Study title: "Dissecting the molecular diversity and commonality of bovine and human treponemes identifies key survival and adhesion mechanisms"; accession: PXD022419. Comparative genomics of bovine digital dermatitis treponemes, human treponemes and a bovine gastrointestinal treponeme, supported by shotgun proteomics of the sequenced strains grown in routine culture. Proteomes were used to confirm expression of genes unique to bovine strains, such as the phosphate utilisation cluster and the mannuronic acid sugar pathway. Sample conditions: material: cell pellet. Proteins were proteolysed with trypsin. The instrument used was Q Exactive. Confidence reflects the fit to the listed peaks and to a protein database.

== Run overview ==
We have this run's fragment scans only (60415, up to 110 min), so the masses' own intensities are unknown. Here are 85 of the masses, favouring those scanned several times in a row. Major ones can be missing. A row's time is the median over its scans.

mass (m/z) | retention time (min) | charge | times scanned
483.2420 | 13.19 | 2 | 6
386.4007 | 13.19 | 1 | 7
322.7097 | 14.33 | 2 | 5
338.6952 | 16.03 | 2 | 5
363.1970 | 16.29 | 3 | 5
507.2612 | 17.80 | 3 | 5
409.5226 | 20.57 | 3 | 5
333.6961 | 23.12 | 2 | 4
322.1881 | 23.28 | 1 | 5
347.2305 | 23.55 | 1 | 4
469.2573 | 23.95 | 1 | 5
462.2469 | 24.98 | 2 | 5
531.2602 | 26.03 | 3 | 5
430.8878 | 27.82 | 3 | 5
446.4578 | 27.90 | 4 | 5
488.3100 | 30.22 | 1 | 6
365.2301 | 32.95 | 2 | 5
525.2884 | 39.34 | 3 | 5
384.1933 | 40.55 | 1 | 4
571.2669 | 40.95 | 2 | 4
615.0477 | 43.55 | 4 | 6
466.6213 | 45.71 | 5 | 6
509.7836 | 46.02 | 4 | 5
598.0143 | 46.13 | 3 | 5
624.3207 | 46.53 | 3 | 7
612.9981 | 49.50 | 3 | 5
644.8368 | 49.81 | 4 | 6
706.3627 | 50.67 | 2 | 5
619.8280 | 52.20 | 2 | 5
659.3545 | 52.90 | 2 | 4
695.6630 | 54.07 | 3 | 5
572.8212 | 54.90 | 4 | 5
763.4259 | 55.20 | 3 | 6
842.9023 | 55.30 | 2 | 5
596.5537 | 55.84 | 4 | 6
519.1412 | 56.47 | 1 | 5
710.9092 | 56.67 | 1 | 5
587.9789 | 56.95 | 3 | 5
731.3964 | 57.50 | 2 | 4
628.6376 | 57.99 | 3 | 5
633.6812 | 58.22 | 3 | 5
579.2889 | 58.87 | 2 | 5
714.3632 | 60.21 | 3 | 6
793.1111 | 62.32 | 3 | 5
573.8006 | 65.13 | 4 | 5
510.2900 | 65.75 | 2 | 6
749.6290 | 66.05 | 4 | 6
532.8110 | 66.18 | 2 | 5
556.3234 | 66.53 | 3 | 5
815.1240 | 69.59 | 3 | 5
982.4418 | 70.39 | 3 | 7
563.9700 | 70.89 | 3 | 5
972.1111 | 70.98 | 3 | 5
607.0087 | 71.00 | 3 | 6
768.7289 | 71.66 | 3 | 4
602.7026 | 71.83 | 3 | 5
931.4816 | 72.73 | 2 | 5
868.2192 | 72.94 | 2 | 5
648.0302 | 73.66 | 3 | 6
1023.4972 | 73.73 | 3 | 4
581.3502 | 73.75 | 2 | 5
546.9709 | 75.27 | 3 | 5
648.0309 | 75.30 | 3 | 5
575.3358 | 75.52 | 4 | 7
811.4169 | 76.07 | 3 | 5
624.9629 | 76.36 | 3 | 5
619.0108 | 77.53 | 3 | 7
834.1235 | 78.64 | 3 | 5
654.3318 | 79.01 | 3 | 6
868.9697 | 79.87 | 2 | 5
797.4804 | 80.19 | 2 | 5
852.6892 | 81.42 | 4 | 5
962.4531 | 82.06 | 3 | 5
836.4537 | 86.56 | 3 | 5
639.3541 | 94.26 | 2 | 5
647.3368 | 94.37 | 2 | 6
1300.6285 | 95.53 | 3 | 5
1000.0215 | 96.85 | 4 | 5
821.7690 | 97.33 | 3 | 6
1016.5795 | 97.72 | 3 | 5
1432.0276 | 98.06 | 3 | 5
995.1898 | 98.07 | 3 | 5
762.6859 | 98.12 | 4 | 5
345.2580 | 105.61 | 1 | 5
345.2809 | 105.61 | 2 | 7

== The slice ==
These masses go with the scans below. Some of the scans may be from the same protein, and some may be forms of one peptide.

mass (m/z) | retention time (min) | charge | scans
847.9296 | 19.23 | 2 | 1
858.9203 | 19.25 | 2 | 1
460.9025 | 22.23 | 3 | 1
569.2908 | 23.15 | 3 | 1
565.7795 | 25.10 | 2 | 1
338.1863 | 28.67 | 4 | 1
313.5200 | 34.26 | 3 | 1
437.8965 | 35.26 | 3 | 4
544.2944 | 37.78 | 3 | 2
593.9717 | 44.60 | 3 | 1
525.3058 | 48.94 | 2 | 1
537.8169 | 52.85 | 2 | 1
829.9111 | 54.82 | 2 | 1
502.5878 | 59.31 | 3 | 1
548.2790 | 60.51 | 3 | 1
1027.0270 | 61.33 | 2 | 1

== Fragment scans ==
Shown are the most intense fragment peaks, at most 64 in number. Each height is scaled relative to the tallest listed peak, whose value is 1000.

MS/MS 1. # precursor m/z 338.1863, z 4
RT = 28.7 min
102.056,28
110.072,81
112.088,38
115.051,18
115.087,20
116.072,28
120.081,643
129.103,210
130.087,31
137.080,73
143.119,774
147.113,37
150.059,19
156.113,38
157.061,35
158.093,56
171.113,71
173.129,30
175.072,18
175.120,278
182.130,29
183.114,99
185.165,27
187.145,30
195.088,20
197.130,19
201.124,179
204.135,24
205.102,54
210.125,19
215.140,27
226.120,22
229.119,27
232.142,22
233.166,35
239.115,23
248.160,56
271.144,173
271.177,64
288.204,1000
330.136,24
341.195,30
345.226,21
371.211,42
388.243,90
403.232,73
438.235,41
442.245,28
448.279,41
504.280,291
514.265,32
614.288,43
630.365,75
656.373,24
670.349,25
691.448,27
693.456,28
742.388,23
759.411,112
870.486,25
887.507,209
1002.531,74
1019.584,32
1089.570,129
Leading candidate: FLSDKELEGRR (0.98)
From: MotB (motB, Q56332, Treponema phagedenis)
What each peak is: 120.081 Imm-F; 175.120 y1; 887.507 y7; 1089.570 y9; 759.411 y6; 388.243 y3; 630.365 y5; 1002.531 y8; 158.093 y1-NH3; 371.211 y3-NH3; 112.088 Imm-R-NH3; 233.166 a2; 130.087 y3+++; 102.056 Imm-E; 870.486 y7-NH3; 742.388 y6-NH3

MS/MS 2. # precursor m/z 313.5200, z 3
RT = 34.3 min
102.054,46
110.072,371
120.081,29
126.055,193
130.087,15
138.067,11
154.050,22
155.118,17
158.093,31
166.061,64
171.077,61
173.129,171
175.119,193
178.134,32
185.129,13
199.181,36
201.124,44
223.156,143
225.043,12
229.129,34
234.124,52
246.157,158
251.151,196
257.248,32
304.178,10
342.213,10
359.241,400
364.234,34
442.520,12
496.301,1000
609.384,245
Leading candidate: ESLLHIAR (0.99)
From: MotB (motB, Q56332, Treponema phagedenis)
What each peak is: 496.301 y4; 359.241 y3; 110.072 Imm-H; 609.384 y5; 251.151 LH internal; 175.119 y1; 173.129 SL-CO internal; 246.157 y2; 223.156 LH-CO internal; 102.054 a1; 201.124 SL internal; 364.234 LLH internal; 229.129 y2-NH3; 158.093 y1-NH3; 185.129 IA internal; 342.213 y3-NH3

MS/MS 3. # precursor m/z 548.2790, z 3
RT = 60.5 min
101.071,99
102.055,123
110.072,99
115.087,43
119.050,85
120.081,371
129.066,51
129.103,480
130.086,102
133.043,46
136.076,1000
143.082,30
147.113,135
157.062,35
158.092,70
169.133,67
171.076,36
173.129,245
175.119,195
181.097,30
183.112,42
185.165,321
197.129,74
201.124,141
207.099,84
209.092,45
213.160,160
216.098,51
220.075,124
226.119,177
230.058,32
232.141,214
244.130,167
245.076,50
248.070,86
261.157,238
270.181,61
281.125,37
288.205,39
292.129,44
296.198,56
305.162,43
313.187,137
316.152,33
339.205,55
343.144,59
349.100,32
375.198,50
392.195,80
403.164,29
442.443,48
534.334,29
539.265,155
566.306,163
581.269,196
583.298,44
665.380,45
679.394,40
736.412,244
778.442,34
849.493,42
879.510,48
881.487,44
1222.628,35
Leading candidate: IVGVSLDEYQFMNK (0.90)
From: FMN-binding protein (FUT82_10680, A0A0B7GSV5, Treponema phagedenis)
What each peak is: 136.076 Imm-Y; 129.103 y1-H2O; 120.081 Imm-F; 185.165 a2; 261.157 y2; 244.130 y2-NH3; 213.160 b2; 539.265 y4; 147.113 y1; 102.055 Imm-E; 130.086 y1-NH3; 101.071 Imm-Q; 392.195 y3; 270.181 b3; 316.152 SLD internal

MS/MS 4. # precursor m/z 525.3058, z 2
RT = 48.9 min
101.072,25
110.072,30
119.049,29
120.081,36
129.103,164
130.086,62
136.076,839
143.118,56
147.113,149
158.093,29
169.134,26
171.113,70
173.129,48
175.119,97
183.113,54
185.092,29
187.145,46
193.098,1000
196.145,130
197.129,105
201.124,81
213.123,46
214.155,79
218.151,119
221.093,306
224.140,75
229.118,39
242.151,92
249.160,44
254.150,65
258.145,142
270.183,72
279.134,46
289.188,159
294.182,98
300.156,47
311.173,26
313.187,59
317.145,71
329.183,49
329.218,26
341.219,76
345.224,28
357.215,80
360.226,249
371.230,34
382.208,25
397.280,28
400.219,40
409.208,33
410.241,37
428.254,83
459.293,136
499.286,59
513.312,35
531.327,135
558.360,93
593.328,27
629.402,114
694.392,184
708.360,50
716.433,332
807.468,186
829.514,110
Leading candidate: GYLSAVVAAAK (0.99)
From: FMN-binding protein (FUT82_10680, A0A0B7GSV5, Treponema phagedenis)
What each peak is: 193.098 a2; 136.076 Imm-Y; 716.433 y8; 221.093 b2; 360.226 y4; 129.103 y1-H2O; 289.188 y3; 147.113 y1; 258.145 SAV internal; 459.293 y5; 218.151 y2; 629.402 y7; 829.514 y9; 558.360 y6; 242.151 VAA internal; 201.124 y2-NH3; 357.215 SAVV internal; 341.219 AVVA internal; 270.183 AVV internal; 171.113 AV internal; 130.086 y1-NH3; 313.187 VAAA internal; 143.118 AV-CO internal; 371.230 LSAV internal

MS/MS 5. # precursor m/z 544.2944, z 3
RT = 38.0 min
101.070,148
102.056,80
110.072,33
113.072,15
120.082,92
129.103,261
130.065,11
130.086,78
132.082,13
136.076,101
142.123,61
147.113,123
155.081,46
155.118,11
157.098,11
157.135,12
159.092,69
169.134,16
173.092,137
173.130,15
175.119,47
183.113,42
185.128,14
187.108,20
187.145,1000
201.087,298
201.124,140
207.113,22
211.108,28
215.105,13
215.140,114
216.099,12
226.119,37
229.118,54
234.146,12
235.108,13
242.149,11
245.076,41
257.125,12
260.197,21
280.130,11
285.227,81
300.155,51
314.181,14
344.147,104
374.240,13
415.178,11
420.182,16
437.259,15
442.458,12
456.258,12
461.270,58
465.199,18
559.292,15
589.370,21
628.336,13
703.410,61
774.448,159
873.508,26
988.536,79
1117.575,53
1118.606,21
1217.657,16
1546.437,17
Leading candidate: TIAEVEDVANKSNIK (0.99)
From: FMN-binding protein (FUT82_10680, A0A0B7GSV5, Treponema phagedenis)
What each peak is: 187.145 a2; 201.087 AE internal; 129.103 y1-H2O; 774.448 y7; 201.124 EV-CO internal; 173.092 AE-CO internal; 147.113 y1; 215.140 b2; 344.147 VED internal; 102.056 Imm-E; 988.536 y9; 130.086 y1-NH3; 703.410 y6; 461.270 y4; 229.118 EV internal; 1117.575 y10; 300.155 AEV internal; 245.076 ED internal; 211.108 EV-H2O internal; 873.508 y8; 260.197 y2; 589.370 y5; 437.259 y8++; 559.292 y10++; 185.128 IA internal; 314.181 ANK internal; 374.240 y3; 157.135 IA-CO internal

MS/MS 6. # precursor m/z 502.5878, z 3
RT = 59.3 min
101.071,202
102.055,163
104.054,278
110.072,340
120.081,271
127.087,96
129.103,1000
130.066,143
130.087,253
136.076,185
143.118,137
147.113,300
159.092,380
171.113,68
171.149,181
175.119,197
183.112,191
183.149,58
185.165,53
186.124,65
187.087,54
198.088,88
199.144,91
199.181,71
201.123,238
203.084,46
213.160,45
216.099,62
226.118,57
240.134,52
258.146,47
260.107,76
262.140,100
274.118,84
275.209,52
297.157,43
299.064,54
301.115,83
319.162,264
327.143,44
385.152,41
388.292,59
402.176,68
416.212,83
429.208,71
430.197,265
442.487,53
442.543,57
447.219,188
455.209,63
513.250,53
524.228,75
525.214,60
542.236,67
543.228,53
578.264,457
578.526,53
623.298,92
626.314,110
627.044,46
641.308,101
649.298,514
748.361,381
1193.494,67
Leading candidate: QSWASVVVAMQGDK (0.99)
From: FMN-binding protein (FUT82_10680, A0A0B7GSV5, Treponema phagedenis)
What each peak is: 129.103 y1-H2O; 649.298 y6; 578.264 y5; 748.361 y7; 159.092 Imm-W; 147.113 y1; 104.054 Imm-M; 430.197 y4-NH3; 319.162 y3; 130.087 y1-NH3; 101.071 a1; 447.219 y4; 171.149 VV-CO internal; 143.118 VA-CO internal; 641.308 b6-H2O; 262.140 y2; 199.144 VV internal; 198.088 b2-H2O; 274.118 SW internal; 301.115 QGD internal; 260.107 MQ internal; 429.208 y4-H2O; 171.113 VA internal; 402.176 b3; 542.236 b5-H2O; 455.209 b4-H2O; 216.099 b2; 543.228 b5-NH3; 240.134 ASV-H2O internal; 258.146 ASV internal; 203.084 AM internal; 385.152 b3-NH3

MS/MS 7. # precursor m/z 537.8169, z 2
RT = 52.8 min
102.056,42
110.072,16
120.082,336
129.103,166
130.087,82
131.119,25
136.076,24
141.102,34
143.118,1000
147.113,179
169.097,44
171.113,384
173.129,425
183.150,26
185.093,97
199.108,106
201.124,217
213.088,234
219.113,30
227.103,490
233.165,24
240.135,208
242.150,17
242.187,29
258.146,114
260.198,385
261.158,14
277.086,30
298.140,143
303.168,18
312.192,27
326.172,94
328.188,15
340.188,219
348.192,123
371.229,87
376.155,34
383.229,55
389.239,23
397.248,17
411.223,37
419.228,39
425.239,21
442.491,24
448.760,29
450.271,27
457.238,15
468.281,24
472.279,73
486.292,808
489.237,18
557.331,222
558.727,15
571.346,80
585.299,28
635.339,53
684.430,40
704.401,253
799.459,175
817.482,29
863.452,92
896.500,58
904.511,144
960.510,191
Leading candidate: AVSLFAPEIK (0.99)
From: MotB (motB, Q56332, Treponema phagedenis)
What each peak is: 143.118 a2; 486.292 y4; 227.103 PE internal; 173.129 SL-CO internal; 260.198 y2; 171.113 b2; 120.082 Imm-F; 704.401 y6; 557.331 y5; 340.188 PEI internal; 201.124 SL internal; 240.135 b3-H2O; 147.113 y1; 129.103 y1-H2O; 904.511 y8; 298.140 APE internal; 348.192 SLF internal; 258.146 b3; 199.108 PE-CO internal; 371.229 b4; 130.087 y1-NH3; 169.097 AP internal; 102.056 Imm-E; 419.228 SLFA internal; 411.223 APEI internal; 141.102 AP-CO internal; 219.113 FA internal; 242.187 y2-H2O; 817.482 y7; 468.281 y4-H2O; 233.165 LF-CO internal; 389.239 y3; 261.158 LF internal

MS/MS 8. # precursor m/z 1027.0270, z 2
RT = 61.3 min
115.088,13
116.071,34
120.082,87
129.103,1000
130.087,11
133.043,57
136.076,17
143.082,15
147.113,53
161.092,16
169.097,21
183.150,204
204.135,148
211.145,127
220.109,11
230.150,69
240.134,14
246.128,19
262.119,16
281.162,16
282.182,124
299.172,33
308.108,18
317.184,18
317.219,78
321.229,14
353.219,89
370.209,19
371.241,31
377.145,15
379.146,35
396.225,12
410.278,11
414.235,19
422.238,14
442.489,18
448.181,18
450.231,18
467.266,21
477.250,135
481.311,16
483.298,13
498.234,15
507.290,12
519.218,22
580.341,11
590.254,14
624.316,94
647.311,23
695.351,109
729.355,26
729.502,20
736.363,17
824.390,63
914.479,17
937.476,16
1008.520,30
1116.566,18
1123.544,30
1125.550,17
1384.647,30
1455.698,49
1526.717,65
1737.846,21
Leading candidate: STKPIAANFDAIEAFC[+57.0215]IGK (0.99)
From: FMN-binding protein (FUT82_10680, A0A0B7GSV5, Treponema phagedenis)
What each peak is: 129.103 y1-H2O; 204.135 y2; 477.250 y4; 282.182 PIA internal; 695.351 y6; 624.316 y5; 353.219 PIAA internal; 120.082 Imm-F; 317.219 y3; 1526.717 y14; 824.390 y7; 133.043 Imm-C(cam); 147.113 y1; 1455.698 y13; 379.146 AFC[+57.0215] internal; 299.172 b3-H2O; 1123.544 y10; 1008.520 y9; 1384.647 y12; 414.235 b4; 370.209 IAAN internal; 1116.566 b11; 317.184 b3; 448.181 ANFD internal; 937.476 y8; 161.092 a2; 377.145 NFD internal; 396.225 b4-H2O; 410.278 KPIA internal; 130.087 y1-NH3; 580.341 b6-H2O

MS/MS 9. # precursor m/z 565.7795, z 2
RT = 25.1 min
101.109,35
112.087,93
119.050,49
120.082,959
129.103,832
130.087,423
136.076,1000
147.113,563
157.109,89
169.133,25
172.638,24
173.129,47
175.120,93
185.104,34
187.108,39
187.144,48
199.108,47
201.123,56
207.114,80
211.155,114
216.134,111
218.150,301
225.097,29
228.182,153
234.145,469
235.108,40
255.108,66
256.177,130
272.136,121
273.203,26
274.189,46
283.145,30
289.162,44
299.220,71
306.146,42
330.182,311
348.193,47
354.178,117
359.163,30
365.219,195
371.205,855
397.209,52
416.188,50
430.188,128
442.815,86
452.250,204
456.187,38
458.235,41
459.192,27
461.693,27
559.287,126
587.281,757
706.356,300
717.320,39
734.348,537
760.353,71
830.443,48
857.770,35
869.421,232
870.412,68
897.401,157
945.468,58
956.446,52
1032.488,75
Leading candidate: RVN[+0.9840]SEFYSK (0.99)
From: FMN-binding protein (FUT82_10680, A0A0B7GSV5, Treponema phagedenis)
What each peak is: 136.076 Imm-Y; 120.082 Imm-F; 371.205 b3; 129.103 y1-H2O; 587.281 b5; 147.113 y1; 734.348 b6; 234.145 y2; 130.087 y1-NH3; 706.356 a6; 228.182 a2; 256.177 b2; 559.287 a5; 354.178 b3-NH3; 216.134 y2-H2O; 112.087 Imm-R-NH3; 760.353 y6; 956.446 y8-H2O; 397.209 y3; 458.235 b4; 717.320 b6-NH3; 101.109 Imm-K; 359.163 b6-NH3++

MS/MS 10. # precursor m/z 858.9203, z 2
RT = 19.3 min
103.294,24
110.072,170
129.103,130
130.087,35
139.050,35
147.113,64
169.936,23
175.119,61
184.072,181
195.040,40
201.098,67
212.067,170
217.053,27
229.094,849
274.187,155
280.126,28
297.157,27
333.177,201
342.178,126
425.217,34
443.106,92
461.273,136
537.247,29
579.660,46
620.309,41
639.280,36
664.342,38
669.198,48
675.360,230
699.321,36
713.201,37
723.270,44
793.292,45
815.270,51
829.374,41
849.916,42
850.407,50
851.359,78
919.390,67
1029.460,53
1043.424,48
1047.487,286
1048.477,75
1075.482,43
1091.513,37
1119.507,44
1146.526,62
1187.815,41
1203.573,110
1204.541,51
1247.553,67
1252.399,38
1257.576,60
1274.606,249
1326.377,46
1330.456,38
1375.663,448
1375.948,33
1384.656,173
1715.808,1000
Leading candidate: NNITAGVPNSEHKGEK and a sodium ion in place of a proton (+21.982 Da), position not fixed by the fragments (0.90)
From: FMN-binding protein (FUT82_10680, A0A0B7GSV5, Treponema phagedenis)
What each peak is: 229.094 b2; 1375.663 y13; 1047.487 y9; 1274.606 y12; 333.177 y3; 1384.656 b13; 212.067 b2-NH3; 110.072 Imm-H; 461.273 y4; 129.103 y1-H2O; 342.178 b3; 1203.573 y11; 201.098 a2; 147.113 y1; 1257.576 y12-NH3; 850.407 precursor-NH3++; 1119.507 b11; 849.916 precursor-H2O++; 1091.513 a11; 130.087 y1-NH3; 425.217 b4-H2O

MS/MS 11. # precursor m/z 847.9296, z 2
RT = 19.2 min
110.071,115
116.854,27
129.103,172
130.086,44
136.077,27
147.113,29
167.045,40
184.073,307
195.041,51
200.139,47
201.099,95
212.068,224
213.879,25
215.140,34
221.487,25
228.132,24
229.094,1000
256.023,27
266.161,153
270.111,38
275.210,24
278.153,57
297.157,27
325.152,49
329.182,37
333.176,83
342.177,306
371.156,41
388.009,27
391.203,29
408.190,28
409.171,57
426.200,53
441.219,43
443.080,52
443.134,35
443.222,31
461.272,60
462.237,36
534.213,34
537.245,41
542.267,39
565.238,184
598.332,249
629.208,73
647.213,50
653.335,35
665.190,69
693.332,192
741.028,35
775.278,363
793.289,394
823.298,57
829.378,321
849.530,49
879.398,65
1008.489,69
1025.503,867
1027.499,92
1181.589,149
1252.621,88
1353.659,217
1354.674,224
Against scan 10, the neutral mass is about 21.98 Da lighter. Shared peaks include that scan's b2, b3, y1, y3 and y4. Moved by the same mass: that scan's y9 to 1025.503, y11 to 1181.589, y12 to 1252.621, y13 to 1353.659.
Leading candidate: NNITAGVPNSEHKGEK (0.99)
From: FMN-binding protein (FUT82_10680, A0A0B7GSV5, Treponema phagedenis)
What each peak is: 229.094 b2; 1025.503 y9; 342.177 b3; 598.332 y5; 212.068 b2-NH3; 1354.674 y13 isotope; 1353.659 y13; 693.332 PNSEHK internal; 565.238 PNSEH internal; 129.103 y1-H2O; 266.161 HK internal; 1181.589 y11; 110.071 Imm-H; 201.099 a2; 1252.621 y12; 333.176 y3; 1008.489 y9-NH3; 461.272 y4; 426.200 b4-NH3; 325.152 b3-NH3; 200.139 NI-CO internal; 130.086 y1-NH3; 329.182 NIT internal; 653.335 b7-NH3; 215.140 IT internal; 443.222 b4; 147.113 y1; 228.132 NI internal

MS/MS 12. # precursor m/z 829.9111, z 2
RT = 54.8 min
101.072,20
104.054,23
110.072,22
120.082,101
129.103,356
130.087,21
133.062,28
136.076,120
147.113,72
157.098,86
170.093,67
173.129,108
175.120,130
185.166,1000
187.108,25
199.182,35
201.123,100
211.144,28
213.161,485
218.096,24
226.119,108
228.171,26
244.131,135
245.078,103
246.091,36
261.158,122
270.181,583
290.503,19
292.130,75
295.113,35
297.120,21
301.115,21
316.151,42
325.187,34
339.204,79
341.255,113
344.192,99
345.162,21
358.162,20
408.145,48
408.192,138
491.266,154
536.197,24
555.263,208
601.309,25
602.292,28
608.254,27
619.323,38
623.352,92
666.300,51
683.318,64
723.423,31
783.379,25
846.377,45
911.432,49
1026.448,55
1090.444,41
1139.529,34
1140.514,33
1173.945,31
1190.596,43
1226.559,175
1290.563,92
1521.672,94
Against scan 3, the neutral mass is about 15.99 Da heavier. Recurring here: that scan's b2, b3, y1 and y2. Shifted by that mass: that scan's y3 to 408.192, y4 to 555.263.
Leading candidate: IVGVSLDEYQFM[+15.9949]NK (0.99)
From: FMN-binding protein (FUT82_10680, A0A0B7GSV5, Treponema phagedenis)
What each peak is: 185.166 a2; 270.181 b3; 213.161 b2; 129.103 y1-H2O; 555.263 y4; 491.266 y4-CH4SO; 408.192 y3; 244.131 y2-NH3; 261.158 y2; 136.076 Imm-Y; 173.129 SL-CO internal; 245.078 DE internal; 120.082 Imm-F; 201.123 SL internal; 344.192 y3-CH4SO; 1290.563 y10; 157.098 VG internal; 292.130 YQ internal; 147.113 y1; 683.318 y5; 1026.448 y8-CH4SO; 666.300 y5-NH3; 911.432 y7-CH4SO; 846.377 y6; 316.151 SLD internal; 1090.444 y8; 619.323 y5-CH4SO; 295.113 FM[+15.9949] internal; 187.108 VS internal; 536.197 DEYQ internal; 104.054 Imm-M; 130.087 y1-NH3; 101.072 Imm-Q; 358.162 LDE internal

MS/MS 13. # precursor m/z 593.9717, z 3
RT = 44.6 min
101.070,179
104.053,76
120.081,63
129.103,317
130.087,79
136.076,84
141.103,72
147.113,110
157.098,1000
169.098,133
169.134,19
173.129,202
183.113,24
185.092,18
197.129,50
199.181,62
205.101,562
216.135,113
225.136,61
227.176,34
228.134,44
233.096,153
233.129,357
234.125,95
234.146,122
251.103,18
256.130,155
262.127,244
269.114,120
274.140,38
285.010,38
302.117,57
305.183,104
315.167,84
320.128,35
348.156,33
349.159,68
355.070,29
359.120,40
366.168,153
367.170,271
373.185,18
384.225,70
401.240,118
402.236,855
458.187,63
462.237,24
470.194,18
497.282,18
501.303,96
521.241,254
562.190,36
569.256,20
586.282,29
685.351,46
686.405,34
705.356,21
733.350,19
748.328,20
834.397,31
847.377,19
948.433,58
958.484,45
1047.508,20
Leading candidate: TMSLNFKDENVVPASK (0.99)
From: FMN-binding protein (FUT82_10680, A0A0B7GSV5, Treponema phagedenis)
What each peak is: 402.236 y4; 205.101 a2; 129.103 y1-H2O; 256.130 PAS internal; 233.096 b2; 234.146 y2; 216.135 y2-H2O; 147.113 y1; 305.183 y3; 501.303 y5; 315.167 SLN internal; 130.087 y1-NH3; 104.053 Imm-M; 384.225 y4-H2O; 120.081 Imm-F; 458.187 DENV internal; 302.117 b3-H2O; 958.484 y9; 359.120 DEN internal; 320.128 b3; 462.237 SLNF internal

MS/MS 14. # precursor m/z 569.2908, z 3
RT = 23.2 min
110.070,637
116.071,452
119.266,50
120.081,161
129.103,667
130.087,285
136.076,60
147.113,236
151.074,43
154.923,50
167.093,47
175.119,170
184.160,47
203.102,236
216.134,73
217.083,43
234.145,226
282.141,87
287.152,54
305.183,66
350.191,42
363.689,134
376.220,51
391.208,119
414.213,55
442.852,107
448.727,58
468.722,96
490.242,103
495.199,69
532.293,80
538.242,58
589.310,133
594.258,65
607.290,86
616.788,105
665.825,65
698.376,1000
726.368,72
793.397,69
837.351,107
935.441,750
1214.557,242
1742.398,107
Leading candidate: FRVEGHTSTSEVAASK (0.99)
From: MotB (motB, Q56332, Treponema phagedenis)
What each peak is: 698.376 a6; 129.103 y1-H2O; 110.070 Imm-H; 130.087 y1-NH3; 1214.557 b11-NH3; 147.113 y1; 234.145 y2; 120.081 Imm-F; 363.689 b6++; 589.310 b5; 607.290 b11-H2O++; 532.293 b4; 216.134 y2-H2O; 726.368 b6; 305.183 y3; 665.825 b12++; 448.727 b8-H2O++; 414.213 b7++; 287.152 b2-NH3; 376.220 y4

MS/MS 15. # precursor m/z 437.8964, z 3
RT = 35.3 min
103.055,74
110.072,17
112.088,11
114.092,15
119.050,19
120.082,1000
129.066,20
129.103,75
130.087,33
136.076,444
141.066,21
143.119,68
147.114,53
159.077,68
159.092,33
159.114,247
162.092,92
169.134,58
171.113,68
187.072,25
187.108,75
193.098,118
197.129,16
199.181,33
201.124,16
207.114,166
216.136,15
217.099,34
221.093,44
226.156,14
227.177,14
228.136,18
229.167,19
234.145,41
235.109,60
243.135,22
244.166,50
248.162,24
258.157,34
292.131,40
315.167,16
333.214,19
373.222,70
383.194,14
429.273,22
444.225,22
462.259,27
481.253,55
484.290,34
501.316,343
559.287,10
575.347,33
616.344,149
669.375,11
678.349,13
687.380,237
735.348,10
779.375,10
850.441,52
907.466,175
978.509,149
Leading candidate: FSVAGYADTRPK (0.99)
From: MotB (motB, Q56332, Treponema phagedenis)
What each peak is: 120.082 Imm-F; 136.076 Imm-Y; 501.316 y4; 159.114 SV-CO internal; 687.380 y6; 907.466 y8; 207.114 a2; 616.344 y5; 978.509 y9; 193.098 GY-CO internal; 129.103 y1-H2O; 187.108 SV internal; 143.119 VA-CO internal; 171.113 VA internal; 159.077 AD-CO internal; 235.109 b2; 147.114 y1; 850.441 y7; 244.166 y2; 221.093 GY internal; 292.131 AGY internal; 258.157 TR internal; 484.290 y4-NH3; 217.099 b2-H2O; 130.087 y1-NH3; 187.072 AD internal; 444.225 b5-H2O; 129.066 AG internal; 228.136 VAG internal; 315.167 SVAG internal; 226.156 y2-H2O; 112.088 Imm-R-NH3; 669.375 y6-H2O

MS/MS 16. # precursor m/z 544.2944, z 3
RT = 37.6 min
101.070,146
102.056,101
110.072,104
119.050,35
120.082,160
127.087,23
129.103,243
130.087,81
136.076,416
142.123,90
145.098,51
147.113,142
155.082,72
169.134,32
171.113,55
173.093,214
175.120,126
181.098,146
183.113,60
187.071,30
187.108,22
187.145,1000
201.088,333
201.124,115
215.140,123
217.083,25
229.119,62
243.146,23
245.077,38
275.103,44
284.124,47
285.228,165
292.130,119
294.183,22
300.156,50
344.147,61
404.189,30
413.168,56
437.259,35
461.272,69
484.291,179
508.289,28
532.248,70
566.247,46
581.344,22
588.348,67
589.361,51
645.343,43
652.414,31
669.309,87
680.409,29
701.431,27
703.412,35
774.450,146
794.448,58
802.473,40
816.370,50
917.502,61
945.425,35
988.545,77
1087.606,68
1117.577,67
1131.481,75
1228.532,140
Same precursor as scan 5 and at about the same time. Recurring here: scan 5's y1, y4, y5, y6, y7, y8++, y9 and y10.
Leading candidate: TIAEVEDVANKSNIK (0.99)
From: FMN-binding protein (FUT82_10680, A0A0B7GSV5, Treponema phagedenis)
What each peak is: 187.145 a2; 129.103 y1-H2O; 774.450 y7; 147.113 y1; 215.140 b2; 102.056 Imm-E; 130.087 y1-NH3; 988.545 y9; 461.272 y4; 1117.577 y10; 344.147 VED internal; 589.361 y5; 300.156 AEV internal; 703.412 y6; 437.259 y8++
Apparently also in the isolation window: YQIPGEEFHQNDR, 3+, precursor 544.92. Ions: 175.120 y1; 292.130 b2; 404.189 y3; 532.248 y4; 669.309 y5; 945.425 y7; 1131.481 y9; 1228.532 y10

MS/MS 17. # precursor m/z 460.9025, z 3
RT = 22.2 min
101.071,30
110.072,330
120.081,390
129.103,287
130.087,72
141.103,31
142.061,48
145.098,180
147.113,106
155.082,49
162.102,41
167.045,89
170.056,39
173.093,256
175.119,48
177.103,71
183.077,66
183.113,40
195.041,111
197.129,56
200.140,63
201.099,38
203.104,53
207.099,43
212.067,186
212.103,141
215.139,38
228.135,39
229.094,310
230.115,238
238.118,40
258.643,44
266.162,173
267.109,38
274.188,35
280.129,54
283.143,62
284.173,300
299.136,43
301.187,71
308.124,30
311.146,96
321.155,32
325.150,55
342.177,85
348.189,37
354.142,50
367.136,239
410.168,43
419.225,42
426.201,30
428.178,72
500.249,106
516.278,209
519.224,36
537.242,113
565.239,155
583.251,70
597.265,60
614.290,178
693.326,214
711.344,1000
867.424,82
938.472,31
Relative to scan 11, the neutral mass is about 314.16 Da lighter. Recurring here: scan 11's b2, b3 and y1. Shifted by that mass: that scan's y5 to 284.173 (y2 here), y9 to 711.344 (y6 here), y12 to 938.472 (y9 here).
Leading candidate: NNITAGVPNSEHK (0.99)
From: FMN-binding protein (FUT82_10680, A0A0B7GSV5, Treponema phagedenis)
What each peak is: 711.344 y6; 110.072 Imm-H; 229.094 b2; 284.173 y2; 129.103 y1-H2O; 173.093 TA internal; 230.115 TAG internal; 212.067 b2-NH3; 145.098 TA-CO internal; 614.290 y5; 266.162 y2-H2O; 565.239 PNSEH internal; 212.103 PN internal; 147.113 y1; 500.249 y4; 342.177 b3; 428.178 PNSE internal; 130.087 y1-NH3; 200.140 NI-CO internal; 597.265 y5-NH3; 197.129 VP internal; 325.150 b3-NH3; 354.142 SEH internal; 155.082 TA-H2O internal; 299.136 y5-NH3++; 228.135 NI internal; 267.109 EH internal; 201.099 a2; 215.139 IT internal; 938.472 y9; 426.201 b4-NH3

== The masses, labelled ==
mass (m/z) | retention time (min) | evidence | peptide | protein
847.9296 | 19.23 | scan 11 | NNITAGVPNSEHKGEK | FMN-binding protein (A0A0B7GSV5)
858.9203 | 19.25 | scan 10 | NNITAGVPNSEHKGEK and a sodium ion in place of a proton (+21.982 Da), position not fixed by the fragments | FMN-binding protein (A0A0B7GSV5)
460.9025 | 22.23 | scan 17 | NNITAGVPNSEHK | FMN-binding protein (A0A0B7GSV5)
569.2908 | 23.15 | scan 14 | FRVEGHTSTSEVAASK | motB
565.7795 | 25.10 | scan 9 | RVN[+0.9840]SEFYSK | FMN-binding protein (A0A0B7GSV5)
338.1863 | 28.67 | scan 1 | FLSDKELEGRR | motB
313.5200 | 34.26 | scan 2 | ESLLHIAR | motB
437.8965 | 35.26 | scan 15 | FSVAGYADTRPK | motB
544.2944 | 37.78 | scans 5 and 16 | TIAEVEDVANKSNIK | FMN-binding protein (A0A0B7GSV5)
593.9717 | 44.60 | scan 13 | TMSLNFKDENVVPASK | FMN-binding protein (A0A0B7GSV5)
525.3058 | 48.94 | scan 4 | GYLSAVVAAAK | FMN-binding protein (A0A0B7GSV5)
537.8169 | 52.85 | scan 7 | AVSLFAPEIK | motB
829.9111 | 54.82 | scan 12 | IVGVSLDEYQFM[+15.9949]NK | FMN-binding protein (A0A0B7GSV5)
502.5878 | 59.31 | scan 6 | QSWASVVVAMQGDK | FMN-binding protein (A0A0B7GSV5)
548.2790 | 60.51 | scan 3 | IVGVSLDEYQFMNK | FMN-binding protein (A0A0B7GSV5)
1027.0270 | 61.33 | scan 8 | STKPIAANFDAIEAFC[+57.0215]IGK | FMN-binding protein (A0A0B7GSV5)

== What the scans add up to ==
- Scans 1, 2, 7, 14 and 15: 5 peptides of MotB (motB, Q56332, Treponema phagedenis). These scans cover residues 93-102, 139-173 and 202-213 of its 238 residues.
- Scans 3, 4, 5, 6, 8, 9, 10, 11, 12, 13, 16 and 17: 9 peptides of FMN-binding protein (FUT82_10680, A0A0B7GSV5, Treponema phagedenis). These scans cover residues 43-111, 119-152 and 167-177 of its 180 residues.